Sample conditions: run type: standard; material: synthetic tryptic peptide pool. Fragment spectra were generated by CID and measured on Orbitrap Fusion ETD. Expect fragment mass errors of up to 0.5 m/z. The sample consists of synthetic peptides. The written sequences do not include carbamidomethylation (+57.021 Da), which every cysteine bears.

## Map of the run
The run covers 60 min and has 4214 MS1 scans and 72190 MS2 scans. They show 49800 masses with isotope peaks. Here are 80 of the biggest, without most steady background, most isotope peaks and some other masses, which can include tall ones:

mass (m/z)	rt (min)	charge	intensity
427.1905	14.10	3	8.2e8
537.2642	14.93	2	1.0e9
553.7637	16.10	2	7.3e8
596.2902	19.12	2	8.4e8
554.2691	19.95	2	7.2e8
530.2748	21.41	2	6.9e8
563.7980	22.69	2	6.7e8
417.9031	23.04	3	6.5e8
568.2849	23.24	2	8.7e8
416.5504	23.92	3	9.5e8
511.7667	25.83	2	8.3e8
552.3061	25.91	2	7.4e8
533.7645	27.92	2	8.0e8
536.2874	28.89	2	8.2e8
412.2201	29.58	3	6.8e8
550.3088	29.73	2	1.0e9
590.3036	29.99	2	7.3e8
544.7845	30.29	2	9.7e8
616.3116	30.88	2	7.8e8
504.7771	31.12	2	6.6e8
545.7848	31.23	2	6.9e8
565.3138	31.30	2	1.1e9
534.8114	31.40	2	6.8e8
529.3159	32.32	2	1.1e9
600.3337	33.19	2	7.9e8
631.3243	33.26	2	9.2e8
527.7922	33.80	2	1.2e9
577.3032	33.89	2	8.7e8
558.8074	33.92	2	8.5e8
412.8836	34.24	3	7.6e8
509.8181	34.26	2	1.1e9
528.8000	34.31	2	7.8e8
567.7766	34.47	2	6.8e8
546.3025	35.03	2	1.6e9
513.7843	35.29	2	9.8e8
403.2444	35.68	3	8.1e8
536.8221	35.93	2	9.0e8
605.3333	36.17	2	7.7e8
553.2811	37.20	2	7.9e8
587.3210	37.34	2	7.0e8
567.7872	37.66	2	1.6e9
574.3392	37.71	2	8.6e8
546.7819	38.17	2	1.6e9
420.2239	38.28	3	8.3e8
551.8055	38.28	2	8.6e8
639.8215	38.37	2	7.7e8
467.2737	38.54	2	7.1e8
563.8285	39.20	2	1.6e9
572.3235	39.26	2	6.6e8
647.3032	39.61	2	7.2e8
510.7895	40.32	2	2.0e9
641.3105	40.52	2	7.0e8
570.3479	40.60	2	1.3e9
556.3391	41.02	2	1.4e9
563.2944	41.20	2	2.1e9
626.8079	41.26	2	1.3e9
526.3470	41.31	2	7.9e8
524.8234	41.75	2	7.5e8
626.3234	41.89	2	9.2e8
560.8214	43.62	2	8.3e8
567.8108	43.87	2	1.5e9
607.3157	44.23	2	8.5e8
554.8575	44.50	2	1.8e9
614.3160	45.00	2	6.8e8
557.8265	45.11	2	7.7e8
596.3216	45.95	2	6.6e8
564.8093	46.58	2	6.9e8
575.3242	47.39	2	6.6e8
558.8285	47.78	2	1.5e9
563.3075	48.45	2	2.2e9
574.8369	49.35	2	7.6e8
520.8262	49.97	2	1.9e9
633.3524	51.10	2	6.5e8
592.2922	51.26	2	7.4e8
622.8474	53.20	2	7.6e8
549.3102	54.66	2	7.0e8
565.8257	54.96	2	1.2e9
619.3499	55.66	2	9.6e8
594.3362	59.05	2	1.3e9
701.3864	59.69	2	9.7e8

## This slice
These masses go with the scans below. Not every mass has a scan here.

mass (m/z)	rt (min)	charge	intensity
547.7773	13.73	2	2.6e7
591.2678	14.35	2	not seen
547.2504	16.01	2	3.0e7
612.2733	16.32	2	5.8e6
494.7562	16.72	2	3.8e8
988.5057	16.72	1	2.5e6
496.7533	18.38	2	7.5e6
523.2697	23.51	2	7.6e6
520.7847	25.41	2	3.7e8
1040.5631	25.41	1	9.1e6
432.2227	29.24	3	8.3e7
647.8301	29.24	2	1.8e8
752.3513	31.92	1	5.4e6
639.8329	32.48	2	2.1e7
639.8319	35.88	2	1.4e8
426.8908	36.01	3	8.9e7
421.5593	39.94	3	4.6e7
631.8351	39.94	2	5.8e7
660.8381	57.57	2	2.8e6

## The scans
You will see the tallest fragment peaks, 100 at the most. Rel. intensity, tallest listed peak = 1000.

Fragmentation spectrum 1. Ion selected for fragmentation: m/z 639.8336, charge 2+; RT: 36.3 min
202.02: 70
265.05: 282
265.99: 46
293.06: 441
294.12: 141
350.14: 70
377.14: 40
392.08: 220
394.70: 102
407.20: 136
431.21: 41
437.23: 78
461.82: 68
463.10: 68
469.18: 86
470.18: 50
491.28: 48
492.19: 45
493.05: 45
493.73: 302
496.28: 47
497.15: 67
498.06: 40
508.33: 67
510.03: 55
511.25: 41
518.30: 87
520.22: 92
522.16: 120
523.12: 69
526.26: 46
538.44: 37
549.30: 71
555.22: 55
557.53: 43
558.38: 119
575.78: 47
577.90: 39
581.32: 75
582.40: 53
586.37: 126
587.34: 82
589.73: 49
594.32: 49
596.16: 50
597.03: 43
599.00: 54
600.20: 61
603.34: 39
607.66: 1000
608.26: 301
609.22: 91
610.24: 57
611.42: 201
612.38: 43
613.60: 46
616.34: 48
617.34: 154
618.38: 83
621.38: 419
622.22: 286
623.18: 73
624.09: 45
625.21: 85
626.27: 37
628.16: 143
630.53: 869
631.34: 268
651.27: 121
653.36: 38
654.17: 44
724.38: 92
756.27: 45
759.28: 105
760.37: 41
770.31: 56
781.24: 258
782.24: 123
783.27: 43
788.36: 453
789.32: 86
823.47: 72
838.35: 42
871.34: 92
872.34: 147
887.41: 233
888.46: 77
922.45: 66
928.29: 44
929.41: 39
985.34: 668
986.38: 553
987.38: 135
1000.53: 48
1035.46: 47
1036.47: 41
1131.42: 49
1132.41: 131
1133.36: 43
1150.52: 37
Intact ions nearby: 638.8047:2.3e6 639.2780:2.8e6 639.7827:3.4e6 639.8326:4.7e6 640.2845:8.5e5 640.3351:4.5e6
Ions assigned: a2+ = 265.05; b2+ = 293.06; b3+ = 392.08; y6++ = 394.70; y3+ = 407.20; a4+ = 463.10; b4+ = 491.28; y8++ = 493.73; y4+ = 520.22; y9++ = 558.38; b5+ = 628.16; precursor-H2O++ = 630.53; y5+ = 651.27; b6+ = 759.28; b6+ M+1 = 760.37; y6+ = 788.36; y6+ M+1 = 789.32; b7+ = 872.34; y7+ = 887.41; y7+ M+1 = 888.46; b8+ = 985.34; b9+ = 1132.41; b9+ M+1 = 1133.36
Suggested sequence: YEVVHMLLM[+15.9949]K
Confidence in the match: 99%

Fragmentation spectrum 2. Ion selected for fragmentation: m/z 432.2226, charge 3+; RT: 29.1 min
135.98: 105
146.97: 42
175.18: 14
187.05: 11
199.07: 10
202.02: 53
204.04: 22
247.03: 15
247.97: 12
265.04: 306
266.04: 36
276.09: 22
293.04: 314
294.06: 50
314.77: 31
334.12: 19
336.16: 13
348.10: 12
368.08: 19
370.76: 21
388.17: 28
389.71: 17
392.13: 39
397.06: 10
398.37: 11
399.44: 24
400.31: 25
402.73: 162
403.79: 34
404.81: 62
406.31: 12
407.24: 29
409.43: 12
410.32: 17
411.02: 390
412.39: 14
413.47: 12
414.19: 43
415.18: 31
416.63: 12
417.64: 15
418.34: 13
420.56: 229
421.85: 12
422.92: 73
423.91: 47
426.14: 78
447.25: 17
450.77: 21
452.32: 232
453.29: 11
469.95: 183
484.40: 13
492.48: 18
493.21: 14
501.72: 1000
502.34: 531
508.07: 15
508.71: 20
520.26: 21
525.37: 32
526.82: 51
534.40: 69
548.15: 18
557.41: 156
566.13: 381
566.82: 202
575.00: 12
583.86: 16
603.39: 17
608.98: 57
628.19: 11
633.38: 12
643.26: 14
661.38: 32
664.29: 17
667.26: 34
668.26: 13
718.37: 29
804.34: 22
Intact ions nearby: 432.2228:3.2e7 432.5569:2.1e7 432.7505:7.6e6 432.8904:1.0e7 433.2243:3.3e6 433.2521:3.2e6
Against scan 1, this peptide measures about 15.99 Da heavier. Shared peaks include that scan's b2+, b3+, y3+ and y4+. Shifted by that mass, divided by the ion's charge: scan 1's y5+ to 667.26, y6+ to 804.34, y6++ to 402.73, y9++ to 566.13.
Ions assigned: imm. Y = 135.98; y1+ = 146.97; a2+ = 265.04; b2+ = 293.04; b5++ = 314.77; b6++ = 388.17; b3+ = 392.13; y6++ = 402.73; y3+ = 407.24; y7++ = 452.32; y8++ or b8++ = 501.72; y4+ = 520.26; y9-H2O++ = 557.41; y9++ = 566.13; y5+ = 667.26; y5+ M+1 = 668.26; y6+ = 804.34
Suggested sequence: YEVVHM[+15.9949]LLM[+15.9949]K
Confidence in the match: 99%

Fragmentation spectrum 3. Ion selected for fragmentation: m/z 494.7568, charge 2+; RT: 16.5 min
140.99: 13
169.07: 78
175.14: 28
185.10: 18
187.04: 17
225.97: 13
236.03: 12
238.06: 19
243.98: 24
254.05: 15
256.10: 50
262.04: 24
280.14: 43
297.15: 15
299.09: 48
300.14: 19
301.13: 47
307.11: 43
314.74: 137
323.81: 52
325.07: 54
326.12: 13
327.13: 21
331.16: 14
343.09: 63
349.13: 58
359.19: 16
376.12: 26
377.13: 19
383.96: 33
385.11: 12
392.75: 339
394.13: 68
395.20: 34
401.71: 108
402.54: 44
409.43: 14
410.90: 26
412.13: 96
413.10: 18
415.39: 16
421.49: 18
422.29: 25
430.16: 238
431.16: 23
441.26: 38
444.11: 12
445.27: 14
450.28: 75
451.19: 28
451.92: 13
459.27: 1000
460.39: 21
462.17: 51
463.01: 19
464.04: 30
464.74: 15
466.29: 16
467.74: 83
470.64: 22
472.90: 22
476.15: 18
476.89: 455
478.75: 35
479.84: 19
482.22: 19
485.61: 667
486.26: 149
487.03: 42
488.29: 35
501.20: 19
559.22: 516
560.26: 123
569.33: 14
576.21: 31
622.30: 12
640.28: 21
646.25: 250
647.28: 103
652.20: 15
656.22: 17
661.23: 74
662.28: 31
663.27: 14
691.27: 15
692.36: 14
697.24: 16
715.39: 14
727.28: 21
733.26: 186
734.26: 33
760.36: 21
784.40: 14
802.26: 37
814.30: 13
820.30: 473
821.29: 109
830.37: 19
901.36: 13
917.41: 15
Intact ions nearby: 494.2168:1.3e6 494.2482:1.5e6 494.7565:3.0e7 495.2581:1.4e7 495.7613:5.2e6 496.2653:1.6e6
Ions assigned: b2+ = 169.07; y1+ = 175.14; y2-H2O+ = 243.98; b3+ = 256.10; y2+ = 262.04; y5++ = 280.14; y6-H2O++ = 314.74; b4-H2O+ = 325.07; b4+ = 343.09; y3+ = 349.13; y8-H2O++ = 401.71; b5-H2O+ = 412.13; b5-H2O+ M+1 = 413.10; b5+ = 430.16; b5+ M+1 = 431.16; y9++ = 459.27; y4+ = 462.17; y4+ M+1 = 463.01; precursor-H2O++ = 485.61; y5+ = 559.22; y5+ M+1 = 560.26; b7+ = 640.28; y6+ = 646.25; y6+ M+1 = 647.28; b8+ = 727.28; y7+ = 733.26; y7+ M+1 = 734.26; y8-H2O+ = 802.26; y8+ = 820.30; y8+ M+1 = 821.29
Suggested sequence: APSSSPLSSR
Confidence in the match: 99%

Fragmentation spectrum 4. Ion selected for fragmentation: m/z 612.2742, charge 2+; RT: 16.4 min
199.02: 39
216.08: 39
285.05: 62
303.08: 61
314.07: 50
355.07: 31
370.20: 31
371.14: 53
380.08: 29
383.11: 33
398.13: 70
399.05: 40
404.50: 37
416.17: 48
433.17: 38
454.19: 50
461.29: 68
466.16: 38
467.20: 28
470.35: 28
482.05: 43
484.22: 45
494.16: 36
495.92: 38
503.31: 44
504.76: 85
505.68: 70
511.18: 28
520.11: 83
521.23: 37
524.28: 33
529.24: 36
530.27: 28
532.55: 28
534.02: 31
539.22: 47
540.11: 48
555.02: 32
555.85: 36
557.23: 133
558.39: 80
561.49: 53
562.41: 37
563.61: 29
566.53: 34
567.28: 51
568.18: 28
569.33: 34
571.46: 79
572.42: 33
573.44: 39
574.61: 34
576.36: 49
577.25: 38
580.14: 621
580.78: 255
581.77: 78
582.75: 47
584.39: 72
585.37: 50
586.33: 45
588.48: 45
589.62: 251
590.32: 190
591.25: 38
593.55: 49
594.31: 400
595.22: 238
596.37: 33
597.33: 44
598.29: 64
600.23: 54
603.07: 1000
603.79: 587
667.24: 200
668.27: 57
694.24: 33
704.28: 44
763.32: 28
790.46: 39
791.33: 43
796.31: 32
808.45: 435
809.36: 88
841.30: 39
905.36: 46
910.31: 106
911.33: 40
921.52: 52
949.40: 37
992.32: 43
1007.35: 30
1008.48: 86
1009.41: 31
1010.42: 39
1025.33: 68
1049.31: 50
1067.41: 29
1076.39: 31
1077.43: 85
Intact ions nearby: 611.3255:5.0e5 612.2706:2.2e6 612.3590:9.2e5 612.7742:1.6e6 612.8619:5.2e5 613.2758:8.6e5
Ions assigned: b1+ = 199.02; b2+ = 314.07; y4+ = 433.17; y5+ = 520.11; y5+ M+1 = 521.23; a4+ = 529.24; b4-H2O+ = 539.22; b4-NH3+ = 540.11; b4+ = 557.23; precursor-H2O++ = 603.07; y6+ = 667.24; y6+ M+1 = 668.27; b5+ = 704.28; b6+ = 791.33; y7+ = 796.31; b7+ = 905.36; y8+ = 910.31; y8+ M+1 = 911.33; b8+ = 992.32; y9-H2O+ = 1007.35; y9+ = 1025.33; b9+ = 1049.31
Suggested sequence: [+42.0106]-RDNEFSNSGR
Confidence in the match: 80%

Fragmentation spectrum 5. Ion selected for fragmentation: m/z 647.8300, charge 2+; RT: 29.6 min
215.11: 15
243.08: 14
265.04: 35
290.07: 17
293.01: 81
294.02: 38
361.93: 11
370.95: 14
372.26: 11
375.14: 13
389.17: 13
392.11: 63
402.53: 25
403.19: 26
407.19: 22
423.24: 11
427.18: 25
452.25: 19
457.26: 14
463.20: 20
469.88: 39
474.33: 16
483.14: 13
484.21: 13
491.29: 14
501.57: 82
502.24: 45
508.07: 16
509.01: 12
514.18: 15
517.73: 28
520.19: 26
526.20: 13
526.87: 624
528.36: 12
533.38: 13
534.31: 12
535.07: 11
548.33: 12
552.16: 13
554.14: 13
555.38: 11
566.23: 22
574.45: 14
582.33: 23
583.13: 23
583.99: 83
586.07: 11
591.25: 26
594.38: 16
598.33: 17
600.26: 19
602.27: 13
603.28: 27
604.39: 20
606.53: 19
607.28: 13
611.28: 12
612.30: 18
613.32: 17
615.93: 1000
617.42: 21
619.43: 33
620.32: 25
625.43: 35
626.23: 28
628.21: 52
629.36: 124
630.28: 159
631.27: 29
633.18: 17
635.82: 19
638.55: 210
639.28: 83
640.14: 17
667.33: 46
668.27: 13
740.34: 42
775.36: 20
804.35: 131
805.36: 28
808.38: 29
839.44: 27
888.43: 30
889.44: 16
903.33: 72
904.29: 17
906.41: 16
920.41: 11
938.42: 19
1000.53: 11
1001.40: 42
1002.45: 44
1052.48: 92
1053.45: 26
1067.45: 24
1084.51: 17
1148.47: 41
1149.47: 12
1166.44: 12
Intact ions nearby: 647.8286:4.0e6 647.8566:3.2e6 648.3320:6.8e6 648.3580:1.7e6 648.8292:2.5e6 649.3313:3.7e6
Same neutral mass as scan 2, at another charge and at about the same time. Recurring here: that scan's b2+, b3+, y3+, y4+, y5+ and y6+.
Ions assigned: a2+ = 265.04; b2+ = 293.01; y2+ = 294.02; b3+ = 392.11; y3+ = 407.19; a4+ = 463.20; y8++ or b8++ = 501.57; y4-H2O+ = 502.24; y4+ = 520.19; b5+ = 628.21; precursor-H2O++ = 638.55; y5+ = 667.33; y5+ M+1 = 668.27; b6+ = 775.36; y6+ = 804.35; y6+ M+1 = 805.36; b7+ = 888.43; b7+ M+1 = 889.44; y7+ = 903.33; y7+ M+1 = 904.29; b8+ = 1001.40; y8+ = 1002.45; b9+ = 1148.47; b9+ M+1 = 1149.47
Suggested sequence: YEVVHM[+15.9949]LLM[+15.9949]K
Confidence in the match: 99%

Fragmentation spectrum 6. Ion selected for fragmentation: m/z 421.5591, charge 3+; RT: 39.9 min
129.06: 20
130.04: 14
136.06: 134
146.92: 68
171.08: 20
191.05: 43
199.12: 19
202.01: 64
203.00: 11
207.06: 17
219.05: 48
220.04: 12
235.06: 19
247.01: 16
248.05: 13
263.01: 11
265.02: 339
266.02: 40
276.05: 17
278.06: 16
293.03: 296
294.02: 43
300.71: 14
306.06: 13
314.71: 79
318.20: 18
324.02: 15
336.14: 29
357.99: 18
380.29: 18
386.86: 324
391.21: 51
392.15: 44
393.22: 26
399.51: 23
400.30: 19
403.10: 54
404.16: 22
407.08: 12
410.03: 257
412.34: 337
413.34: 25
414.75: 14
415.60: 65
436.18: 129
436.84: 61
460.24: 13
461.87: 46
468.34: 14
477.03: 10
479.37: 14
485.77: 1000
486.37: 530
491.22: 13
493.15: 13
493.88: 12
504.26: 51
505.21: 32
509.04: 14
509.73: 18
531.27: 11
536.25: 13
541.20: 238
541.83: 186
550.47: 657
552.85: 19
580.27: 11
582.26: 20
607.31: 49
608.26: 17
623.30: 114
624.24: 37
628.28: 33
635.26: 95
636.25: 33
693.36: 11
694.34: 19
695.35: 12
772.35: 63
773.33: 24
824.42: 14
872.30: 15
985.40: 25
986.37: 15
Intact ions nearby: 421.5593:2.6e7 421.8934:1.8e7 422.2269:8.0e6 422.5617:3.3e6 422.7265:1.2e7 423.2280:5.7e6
Against scan 1, the neutral mass is about 16.00 Da lighter. Shared peaks include scan 1's b2+, b3+, b5+ and b8+. Shifted by that mass, divided by the ion's charge: scan 1's y3+ to 391.21, y4+ to 504.26, y5+ to 635.26, y6+ to 772.35, y6++ to 386.86.
Ions assigned: imm. Y = 136.06; a2+ = 265.02; b2+ = 293.03; b5++ = 314.71; y6++ = 386.86; y3+ = 391.21; b3+ = 392.15; y7++ = 436.18; y8++ = 485.77; y4+ = 504.26; y9-H2O++ = 541.20; y9++ = 550.47; b5+ = 628.28; y5+ = 635.26; y5+ M+1 = 636.25; y6+ = 772.35; y6+ M+1 = 773.33; b8+ = 985.40; b8+ M+1 = 986.37
Suggested sequence: YEVVHMLLMK
Confidence in the match: 99%

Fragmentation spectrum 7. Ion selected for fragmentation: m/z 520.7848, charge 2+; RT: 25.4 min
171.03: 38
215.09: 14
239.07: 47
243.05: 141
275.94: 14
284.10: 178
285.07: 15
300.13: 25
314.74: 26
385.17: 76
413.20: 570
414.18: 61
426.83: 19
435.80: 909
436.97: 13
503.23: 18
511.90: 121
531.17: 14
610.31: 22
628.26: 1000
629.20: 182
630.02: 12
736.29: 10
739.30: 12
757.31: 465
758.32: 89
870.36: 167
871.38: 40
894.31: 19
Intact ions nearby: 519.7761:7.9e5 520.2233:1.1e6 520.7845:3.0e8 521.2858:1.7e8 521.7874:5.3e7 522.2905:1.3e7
Ions assigned: b2+ = 171.03; b3+ = 284.10; y6++ = 314.74; a4+ = 385.17; b4+ = 413.20; b4+ M+1 = 414.18; y8++ = 435.80; precursor-H2O++ = 511.90; y6-H2O+ = 610.31; y6+ = 628.26; y6+ M+1 = 629.20; b7+ = 736.29; y7-H2O+ = 739.30; y7+ = 757.31; y7+ M+1 = 758.32; y8+ = 870.36; y8+ M+1 = 871.38
Suggested sequence: GIIEPPEGTK
Confidence in the match: 99%

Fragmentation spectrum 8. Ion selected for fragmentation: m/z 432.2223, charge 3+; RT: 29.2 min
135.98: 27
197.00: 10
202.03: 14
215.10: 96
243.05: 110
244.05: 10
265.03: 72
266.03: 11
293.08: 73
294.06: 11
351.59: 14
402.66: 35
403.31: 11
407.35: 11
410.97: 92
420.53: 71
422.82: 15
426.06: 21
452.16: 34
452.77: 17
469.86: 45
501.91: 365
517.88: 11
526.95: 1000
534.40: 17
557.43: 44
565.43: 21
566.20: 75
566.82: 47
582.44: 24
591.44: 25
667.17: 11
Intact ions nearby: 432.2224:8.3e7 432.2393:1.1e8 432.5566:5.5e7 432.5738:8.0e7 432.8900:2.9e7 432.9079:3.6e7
Same precursor as scan 2 and at about the same time. Recurring here: scan 2's b2+, y6++ and y7++.
Ions assigned: a2+ = 265.03; b2+ = 293.08; y6++ = 402.66; y7++ = 452.16; y8++ = 501.91; y9-H2O++ = 557.43
Suggested sequence: YEVVHM[+15.9949]LLM[+15.9949]K
Confidence in the match: 99%

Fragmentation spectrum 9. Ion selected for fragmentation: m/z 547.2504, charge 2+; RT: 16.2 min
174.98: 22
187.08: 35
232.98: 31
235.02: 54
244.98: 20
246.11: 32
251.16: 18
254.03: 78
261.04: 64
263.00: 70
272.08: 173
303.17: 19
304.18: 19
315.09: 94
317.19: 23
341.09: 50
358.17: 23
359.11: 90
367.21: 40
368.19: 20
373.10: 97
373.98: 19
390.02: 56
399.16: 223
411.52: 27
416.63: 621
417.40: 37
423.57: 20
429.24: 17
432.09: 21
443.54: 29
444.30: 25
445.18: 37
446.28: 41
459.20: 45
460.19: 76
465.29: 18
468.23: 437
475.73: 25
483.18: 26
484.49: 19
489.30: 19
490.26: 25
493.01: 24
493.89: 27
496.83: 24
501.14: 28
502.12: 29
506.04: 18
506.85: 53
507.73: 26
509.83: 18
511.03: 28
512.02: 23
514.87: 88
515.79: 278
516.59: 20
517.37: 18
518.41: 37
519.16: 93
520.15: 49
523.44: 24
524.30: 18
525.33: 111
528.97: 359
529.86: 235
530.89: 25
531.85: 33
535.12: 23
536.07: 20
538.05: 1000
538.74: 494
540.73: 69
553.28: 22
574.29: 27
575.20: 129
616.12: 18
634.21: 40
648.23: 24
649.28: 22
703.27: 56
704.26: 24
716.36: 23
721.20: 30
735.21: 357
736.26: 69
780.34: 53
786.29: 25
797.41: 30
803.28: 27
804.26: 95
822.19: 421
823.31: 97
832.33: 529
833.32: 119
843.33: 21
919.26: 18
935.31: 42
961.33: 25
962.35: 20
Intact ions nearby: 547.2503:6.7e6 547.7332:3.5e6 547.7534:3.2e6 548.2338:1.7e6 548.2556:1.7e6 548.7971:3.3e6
Ions assigned: y1+ = 174.98; y2+ or b3+ = 272.08; b4-H2O+ = 341.09; b4+ = 359.11; y3+ = 373.10; y3+ M+1 = 373.98; y4+ = 460.19; y8++ = 468.23; b5-H2O+ = 501.14; b5+ = 519.16; precursor-H2O++ = 538.05; y5+ = 575.20; b6+ = 634.21; b7-H2O+ = 703.27; b7-H2O+ M+1 = 704.26; b7+ = 721.20; y6+ = 735.21; y6+ M+1 = 736.26; b8-H2O+ or y7-H2O+ = 804.26; y7+ = 822.19; y7+ M+1 = 823.31; b9+ = 919.26; y8+ = 935.31
Suggested sequence: GTLSCDSTPR
Confidence in the match: 99%

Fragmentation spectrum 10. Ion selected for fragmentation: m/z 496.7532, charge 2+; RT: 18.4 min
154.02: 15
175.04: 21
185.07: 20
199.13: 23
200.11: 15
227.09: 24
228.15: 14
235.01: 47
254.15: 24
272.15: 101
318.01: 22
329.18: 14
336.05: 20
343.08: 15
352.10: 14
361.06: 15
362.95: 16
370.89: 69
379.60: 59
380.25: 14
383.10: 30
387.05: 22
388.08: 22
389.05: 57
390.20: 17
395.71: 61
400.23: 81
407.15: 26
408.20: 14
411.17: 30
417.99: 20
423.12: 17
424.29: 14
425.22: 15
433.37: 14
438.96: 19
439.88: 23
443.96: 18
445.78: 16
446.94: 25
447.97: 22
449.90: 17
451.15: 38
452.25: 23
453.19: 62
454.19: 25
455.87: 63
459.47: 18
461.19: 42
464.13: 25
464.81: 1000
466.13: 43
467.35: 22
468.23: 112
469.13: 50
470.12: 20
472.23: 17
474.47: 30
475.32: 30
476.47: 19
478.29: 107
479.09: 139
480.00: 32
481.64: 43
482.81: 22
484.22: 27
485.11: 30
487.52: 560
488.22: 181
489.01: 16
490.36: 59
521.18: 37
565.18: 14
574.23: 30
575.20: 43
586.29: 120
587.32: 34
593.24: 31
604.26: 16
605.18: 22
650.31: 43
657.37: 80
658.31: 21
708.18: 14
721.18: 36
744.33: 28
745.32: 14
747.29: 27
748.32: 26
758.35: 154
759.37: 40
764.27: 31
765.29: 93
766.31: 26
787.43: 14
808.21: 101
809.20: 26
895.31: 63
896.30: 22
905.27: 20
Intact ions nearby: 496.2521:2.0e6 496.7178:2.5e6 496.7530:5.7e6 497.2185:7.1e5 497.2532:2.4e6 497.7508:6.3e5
Ions assigned: y1+ = 175.04; b2+ = 235.01; y2-H2O+ = 254.15; y2+ = 272.15; b3-H2O+ = 318.01; b3+ = 336.05; b4-H2O+ = 389.05; b4-H2O+ M+1 = 390.20; y3+ = 400.23; b4+ = 407.15; precursor-H2O++ = 487.52; b5-H2O+ = 575.20; y4+ = 586.29; y4+ M+1 = 587.32; b5+ = 593.24; y5+ = 657.37; y5+ M+1 = 658.31; y6+ = 758.35; y6+ M+1 = 759.37
Suggested sequence: SM[+15.9949]TAWKPR
Confidence in the match: 99%

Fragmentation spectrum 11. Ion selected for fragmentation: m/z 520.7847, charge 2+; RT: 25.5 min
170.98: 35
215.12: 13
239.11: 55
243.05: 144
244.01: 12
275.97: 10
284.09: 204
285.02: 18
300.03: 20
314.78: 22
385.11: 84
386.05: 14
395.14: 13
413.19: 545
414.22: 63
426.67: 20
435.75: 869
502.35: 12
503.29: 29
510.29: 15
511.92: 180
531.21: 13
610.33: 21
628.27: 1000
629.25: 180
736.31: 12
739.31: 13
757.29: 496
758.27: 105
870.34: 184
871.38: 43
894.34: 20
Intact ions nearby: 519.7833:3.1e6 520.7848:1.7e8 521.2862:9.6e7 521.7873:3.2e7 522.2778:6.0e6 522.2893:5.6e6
The same precursor as scan 7 and at about the same time. Shared peaks include scan 7's b3+, b4+, b7+, y6+, y6++, y7+, y8+ and y8++.
Ions assigned: b2+ = 170.98; b3+ = 284.09; y6++ = 314.78; a4+ = 385.11; b4-H2O+ = 395.14; b4+ = 413.19; b4+ M+1 = 414.22; y8-H2O++ = 426.67; y8++ = 435.75; b5+ = 510.29; precursor-H2O++ = 511.92; y6-H2O+ = 610.33; y6+ = 628.27; y6+ M+1 = 629.25; b7+ = 736.31; y7-H2O+ = 739.31; y7+ = 757.29; y7+ M+1 = 758.27; y8+ = 870.34; y8+ M+1 = 871.38; b9+ = 894.34
Suggested sequence: GIIEPPEGTK
Confidence in the match: 99%

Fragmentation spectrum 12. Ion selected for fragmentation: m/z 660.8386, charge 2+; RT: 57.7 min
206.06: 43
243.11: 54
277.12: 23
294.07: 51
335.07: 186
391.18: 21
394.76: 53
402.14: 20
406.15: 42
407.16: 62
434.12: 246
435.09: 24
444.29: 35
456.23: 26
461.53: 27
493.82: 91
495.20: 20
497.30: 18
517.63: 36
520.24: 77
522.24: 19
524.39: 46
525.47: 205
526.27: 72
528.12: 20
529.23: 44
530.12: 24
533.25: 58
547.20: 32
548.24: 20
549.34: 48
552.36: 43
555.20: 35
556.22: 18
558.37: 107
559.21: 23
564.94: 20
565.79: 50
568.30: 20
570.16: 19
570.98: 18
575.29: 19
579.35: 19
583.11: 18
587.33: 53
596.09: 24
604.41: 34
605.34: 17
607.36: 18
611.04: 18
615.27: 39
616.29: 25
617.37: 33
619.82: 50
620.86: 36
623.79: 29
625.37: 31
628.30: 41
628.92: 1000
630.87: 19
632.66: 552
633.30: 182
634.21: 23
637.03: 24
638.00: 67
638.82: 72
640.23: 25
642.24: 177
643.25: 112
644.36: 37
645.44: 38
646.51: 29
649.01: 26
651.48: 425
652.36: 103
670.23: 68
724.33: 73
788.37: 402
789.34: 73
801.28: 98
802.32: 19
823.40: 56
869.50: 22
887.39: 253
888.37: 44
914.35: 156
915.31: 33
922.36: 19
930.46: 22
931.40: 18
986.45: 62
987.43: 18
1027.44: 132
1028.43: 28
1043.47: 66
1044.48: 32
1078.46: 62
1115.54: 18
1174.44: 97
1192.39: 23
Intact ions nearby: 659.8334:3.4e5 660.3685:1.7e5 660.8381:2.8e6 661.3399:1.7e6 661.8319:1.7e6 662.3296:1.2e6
Relative to scan 5, this peptide measures about 26.02 Da heavier. Shared peaks include scan 5's y2+, y3+ and y4+. Shifted by that mass: scan 5's b6+ to 801.28, b7+ to 914.35, b8+ to 1027.44, b9+ to 1174.44.
Ions assigned: b1+ = 206.06; y2-NH3+ = 277.12; y2+ = 294.07; b2+ = 335.07; a3+ = 406.15; y3+ = 407.16; b3+ = 434.12; b3+ M+1 = 435.09; y8++ = 493.82; y4+ = 520.24; b4+ = 533.25; y9++ = 558.37; y5-H2O+ = 633.30; a5+ = 642.24; b5+ = 670.23; y6+ = 788.37; y6+ M+1 = 789.34; b6+ = 801.28; b6+ M+1 = 802.32; y7+ = 887.39; y7+ M+1 = 888.37; b7+ = 914.35; b7+ M+1 = 915.31; y8+ = 986.45; y8+ M+1 = 987.43; b8+ = 1027.44; b8+ M+1 = 1028.43; b9+ = 1174.44
Suggested sequence: [+42.0106]-YEVVHMLLM[+15.9949]K
Confidence in the match: 90%

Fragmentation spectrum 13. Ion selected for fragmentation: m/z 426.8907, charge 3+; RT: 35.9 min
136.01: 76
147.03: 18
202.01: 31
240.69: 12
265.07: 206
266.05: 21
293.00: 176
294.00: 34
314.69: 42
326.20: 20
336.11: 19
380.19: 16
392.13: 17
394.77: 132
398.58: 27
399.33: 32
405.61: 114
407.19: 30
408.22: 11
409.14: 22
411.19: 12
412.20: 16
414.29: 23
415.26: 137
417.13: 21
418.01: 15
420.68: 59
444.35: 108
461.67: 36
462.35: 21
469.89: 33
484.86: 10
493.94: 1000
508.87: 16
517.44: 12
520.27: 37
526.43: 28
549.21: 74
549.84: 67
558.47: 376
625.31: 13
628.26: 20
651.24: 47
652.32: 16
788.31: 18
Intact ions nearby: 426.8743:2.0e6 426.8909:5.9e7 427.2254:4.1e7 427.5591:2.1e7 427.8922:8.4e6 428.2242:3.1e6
The same neutral mass as scan 1, in a different charge state and at about the same time. Shared peaks include that scan's b5+, y3+, y4+, y5+, y6+, y6++, y8++ and y9++.
Ions assigned: a2+ = 265.07; b2+ = 293.00; b5++ = 314.69; y6++ = 394.77; y3+ = 407.19; y3+ M+1 = 408.22; y7++ = 444.35; y8++ = 493.94; y4+ = 520.27; y9-H2O++ = 549.21; y9++ = 558.47; b5+ = 628.26; y5+ = 651.24; y5+ M+1 = 652.32; y6+ = 788.31
Suggested sequence: YEVVHMLLM[+15.9949]K
Confidence in the match: 99%

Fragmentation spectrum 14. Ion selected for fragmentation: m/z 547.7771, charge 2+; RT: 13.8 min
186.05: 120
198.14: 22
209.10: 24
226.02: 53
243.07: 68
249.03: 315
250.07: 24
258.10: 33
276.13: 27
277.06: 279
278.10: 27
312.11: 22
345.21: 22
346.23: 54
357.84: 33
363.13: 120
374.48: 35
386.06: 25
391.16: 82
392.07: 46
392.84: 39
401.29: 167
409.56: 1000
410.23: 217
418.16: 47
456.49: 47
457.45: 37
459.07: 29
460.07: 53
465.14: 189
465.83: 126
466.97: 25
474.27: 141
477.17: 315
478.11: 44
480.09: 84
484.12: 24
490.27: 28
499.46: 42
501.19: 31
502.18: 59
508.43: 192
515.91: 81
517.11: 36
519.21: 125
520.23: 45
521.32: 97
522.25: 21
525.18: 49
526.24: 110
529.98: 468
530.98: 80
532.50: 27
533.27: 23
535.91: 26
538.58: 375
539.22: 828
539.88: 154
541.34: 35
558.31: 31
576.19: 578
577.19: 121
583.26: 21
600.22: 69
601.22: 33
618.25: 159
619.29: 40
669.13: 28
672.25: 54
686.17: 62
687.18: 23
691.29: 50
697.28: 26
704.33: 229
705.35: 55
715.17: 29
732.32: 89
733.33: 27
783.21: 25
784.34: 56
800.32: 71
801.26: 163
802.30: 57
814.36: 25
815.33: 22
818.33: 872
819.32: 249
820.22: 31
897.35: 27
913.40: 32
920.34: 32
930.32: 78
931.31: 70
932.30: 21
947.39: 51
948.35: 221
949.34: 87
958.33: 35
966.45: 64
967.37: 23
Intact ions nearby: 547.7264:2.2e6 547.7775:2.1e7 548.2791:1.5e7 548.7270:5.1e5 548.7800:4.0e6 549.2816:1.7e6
Ions assigned: a2+ = 249.03; y2-H2O+ = 258.10; y2+ = 276.13; b2+ = 277.06; y3+ or a3+ = 363.13; b3+ = 391.16; y7++ = 409.56; y8++ = 474.27; y4+ = 477.17; y4+ M+1 = 478.11; b4-H2O+ = 501.19; b4-NH3+ = 502.18; b4+ = 519.21; b4+ M+1 = 520.23; precursor-H2O++ = 538.58; y5-H2O+ = 558.31; y5+ = 576.19; y5+ M+1 = 577.19; b5-H2O+ = 600.22; b5+ = 618.25; b5+ M+1 = 619.29; y6+ = 704.33; y6+ M+1 = 705.35; b6+ = 732.32; b6+ M+1 = 733.33; y7-H2O+ = 800.32; b7-H2O+ or y7-NH3+ = 801.26; y7+ = 818.33; y8+ = 947.39; b8+ = 948.35; b8+ M+1 = 949.34
Suggested sequence: FENKVNSEK
Confidence in the match: 99%

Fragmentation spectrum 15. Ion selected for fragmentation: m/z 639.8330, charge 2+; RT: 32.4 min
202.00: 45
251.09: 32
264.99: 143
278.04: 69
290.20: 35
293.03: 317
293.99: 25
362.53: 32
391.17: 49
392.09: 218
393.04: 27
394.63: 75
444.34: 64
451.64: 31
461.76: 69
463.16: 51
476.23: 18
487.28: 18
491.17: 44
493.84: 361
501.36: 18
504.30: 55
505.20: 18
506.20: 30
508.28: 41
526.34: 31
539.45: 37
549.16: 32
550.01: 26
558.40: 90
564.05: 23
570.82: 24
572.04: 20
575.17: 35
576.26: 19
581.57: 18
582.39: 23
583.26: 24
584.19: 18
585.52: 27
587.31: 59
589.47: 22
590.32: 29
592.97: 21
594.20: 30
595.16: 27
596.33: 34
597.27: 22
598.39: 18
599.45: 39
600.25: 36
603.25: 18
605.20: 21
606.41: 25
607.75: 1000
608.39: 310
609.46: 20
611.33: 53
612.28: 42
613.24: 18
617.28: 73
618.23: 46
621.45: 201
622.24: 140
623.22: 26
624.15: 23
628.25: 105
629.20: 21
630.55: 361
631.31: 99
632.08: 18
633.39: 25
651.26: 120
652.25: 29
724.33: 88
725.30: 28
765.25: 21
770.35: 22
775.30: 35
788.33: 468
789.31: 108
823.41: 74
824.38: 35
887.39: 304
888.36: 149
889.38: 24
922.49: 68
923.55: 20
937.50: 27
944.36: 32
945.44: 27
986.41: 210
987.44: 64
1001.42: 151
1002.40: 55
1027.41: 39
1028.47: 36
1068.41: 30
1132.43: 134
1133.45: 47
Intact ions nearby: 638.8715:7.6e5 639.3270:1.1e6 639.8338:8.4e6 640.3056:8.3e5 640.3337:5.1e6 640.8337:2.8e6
Same neutral mass as scan 13, at another charge, but 3 min earlier. A modification may sit on another residue here, which would move the fragments between the two sites. Recurring here: scan 13's b2+, b5+, y5+, y6+, y8++ and y9++.
Ions assigned: a2+ = 264.99; y2+ = 278.04; b2+ = 293.03; y3+ = 391.17; b3+ = 392.09; b3+ M+1 = 393.04; a4+ = 463.16; b4+ = 491.17; y8++ = 493.84; y4+ = 504.30; y4+ M+1 = 505.20; y9++ = 558.40; b5+ = 628.25; b5+ M+1 = 629.20; precursor-H2O++ = 630.55; y5+ = 651.26; y5+ M+1 = 652.25; y6-H2O+ = 770.35; b6+ = 775.30; y6+ = 788.33; y6+ M+1 = 789.31; y7+ = 887.39; b7+ = 888.36; b7+ M+1 = 889.38; y8+ = 986.41; y8+ M+1 = 987.44; b8+ = 1001.42; b8+ M+1 = 1002.40; b9+ = 1132.43; b9+ M+1 = 1133.45
Suggested sequence: YEVVHM[+15.9949]LLMK
Confidence in the match: 99%

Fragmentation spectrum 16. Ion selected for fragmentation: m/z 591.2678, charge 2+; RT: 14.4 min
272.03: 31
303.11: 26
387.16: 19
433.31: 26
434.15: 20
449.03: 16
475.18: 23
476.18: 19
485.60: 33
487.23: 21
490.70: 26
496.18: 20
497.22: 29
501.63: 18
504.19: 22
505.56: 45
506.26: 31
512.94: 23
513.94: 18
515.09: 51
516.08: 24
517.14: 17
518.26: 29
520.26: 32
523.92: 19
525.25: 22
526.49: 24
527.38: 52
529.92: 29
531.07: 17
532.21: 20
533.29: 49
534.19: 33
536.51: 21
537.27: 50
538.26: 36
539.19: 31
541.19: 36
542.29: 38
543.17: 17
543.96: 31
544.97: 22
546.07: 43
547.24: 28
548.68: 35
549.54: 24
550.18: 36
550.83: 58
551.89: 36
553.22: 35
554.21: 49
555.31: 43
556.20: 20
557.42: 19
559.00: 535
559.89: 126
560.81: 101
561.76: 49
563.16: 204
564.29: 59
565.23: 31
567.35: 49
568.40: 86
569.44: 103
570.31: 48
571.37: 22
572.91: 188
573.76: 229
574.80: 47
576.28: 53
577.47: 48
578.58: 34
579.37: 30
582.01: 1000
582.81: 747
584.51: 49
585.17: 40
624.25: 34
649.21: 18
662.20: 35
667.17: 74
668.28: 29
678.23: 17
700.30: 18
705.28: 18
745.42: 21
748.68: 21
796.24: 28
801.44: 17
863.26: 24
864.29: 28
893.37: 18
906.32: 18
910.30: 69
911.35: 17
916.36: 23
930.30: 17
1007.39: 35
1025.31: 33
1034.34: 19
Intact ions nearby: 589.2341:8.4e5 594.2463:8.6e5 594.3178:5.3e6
Ions assigned: b2+ = 272.03; b4+ = 515.09; b4+ M+1 = 516.08; precursor-H2O++ = 582.01; b5+ = 662.20; y6+ = 667.17; y6+ M+1 = 668.28; y7+ = 796.24; b7+ = 863.26; y8+ = 910.30; y8+ M+1 = 911.35; y9+ = 1025.31
Suggested sequence: RDNEFSNSGR
Confidence in the match: 99%

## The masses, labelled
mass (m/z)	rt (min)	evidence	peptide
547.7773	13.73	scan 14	FENKVNSEK
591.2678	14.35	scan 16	RDNEFSNSGR
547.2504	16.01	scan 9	GTLSCDSTPR
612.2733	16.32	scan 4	[+42.0106]-RDNEFSNSGR (uncertain)
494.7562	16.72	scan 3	APSSSPLSSR
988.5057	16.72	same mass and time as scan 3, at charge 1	APSSSPLSSR
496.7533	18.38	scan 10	SM[+15.9949]TAWKPR
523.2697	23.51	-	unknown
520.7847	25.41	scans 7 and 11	GIIEPPEGTK
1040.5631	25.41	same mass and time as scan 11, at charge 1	GIIEPPEGTK
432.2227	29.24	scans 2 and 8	YEVVHM[+15.9949]LLM[+15.9949]K
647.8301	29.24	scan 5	YEVVHM[+15.9949]LLM[+15.9949]K
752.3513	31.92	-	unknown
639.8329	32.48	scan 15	YEVVHM[+15.9949]LLMK
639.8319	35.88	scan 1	YEVVHMLLM[+15.9949]K
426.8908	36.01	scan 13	YEVVHMLLM[+15.9949]K
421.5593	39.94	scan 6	YEVVHMLLMK
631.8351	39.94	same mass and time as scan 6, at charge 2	YEVVHMLLMK
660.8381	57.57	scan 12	[+42.0106]-YEVVHMLLM[+15.9949]K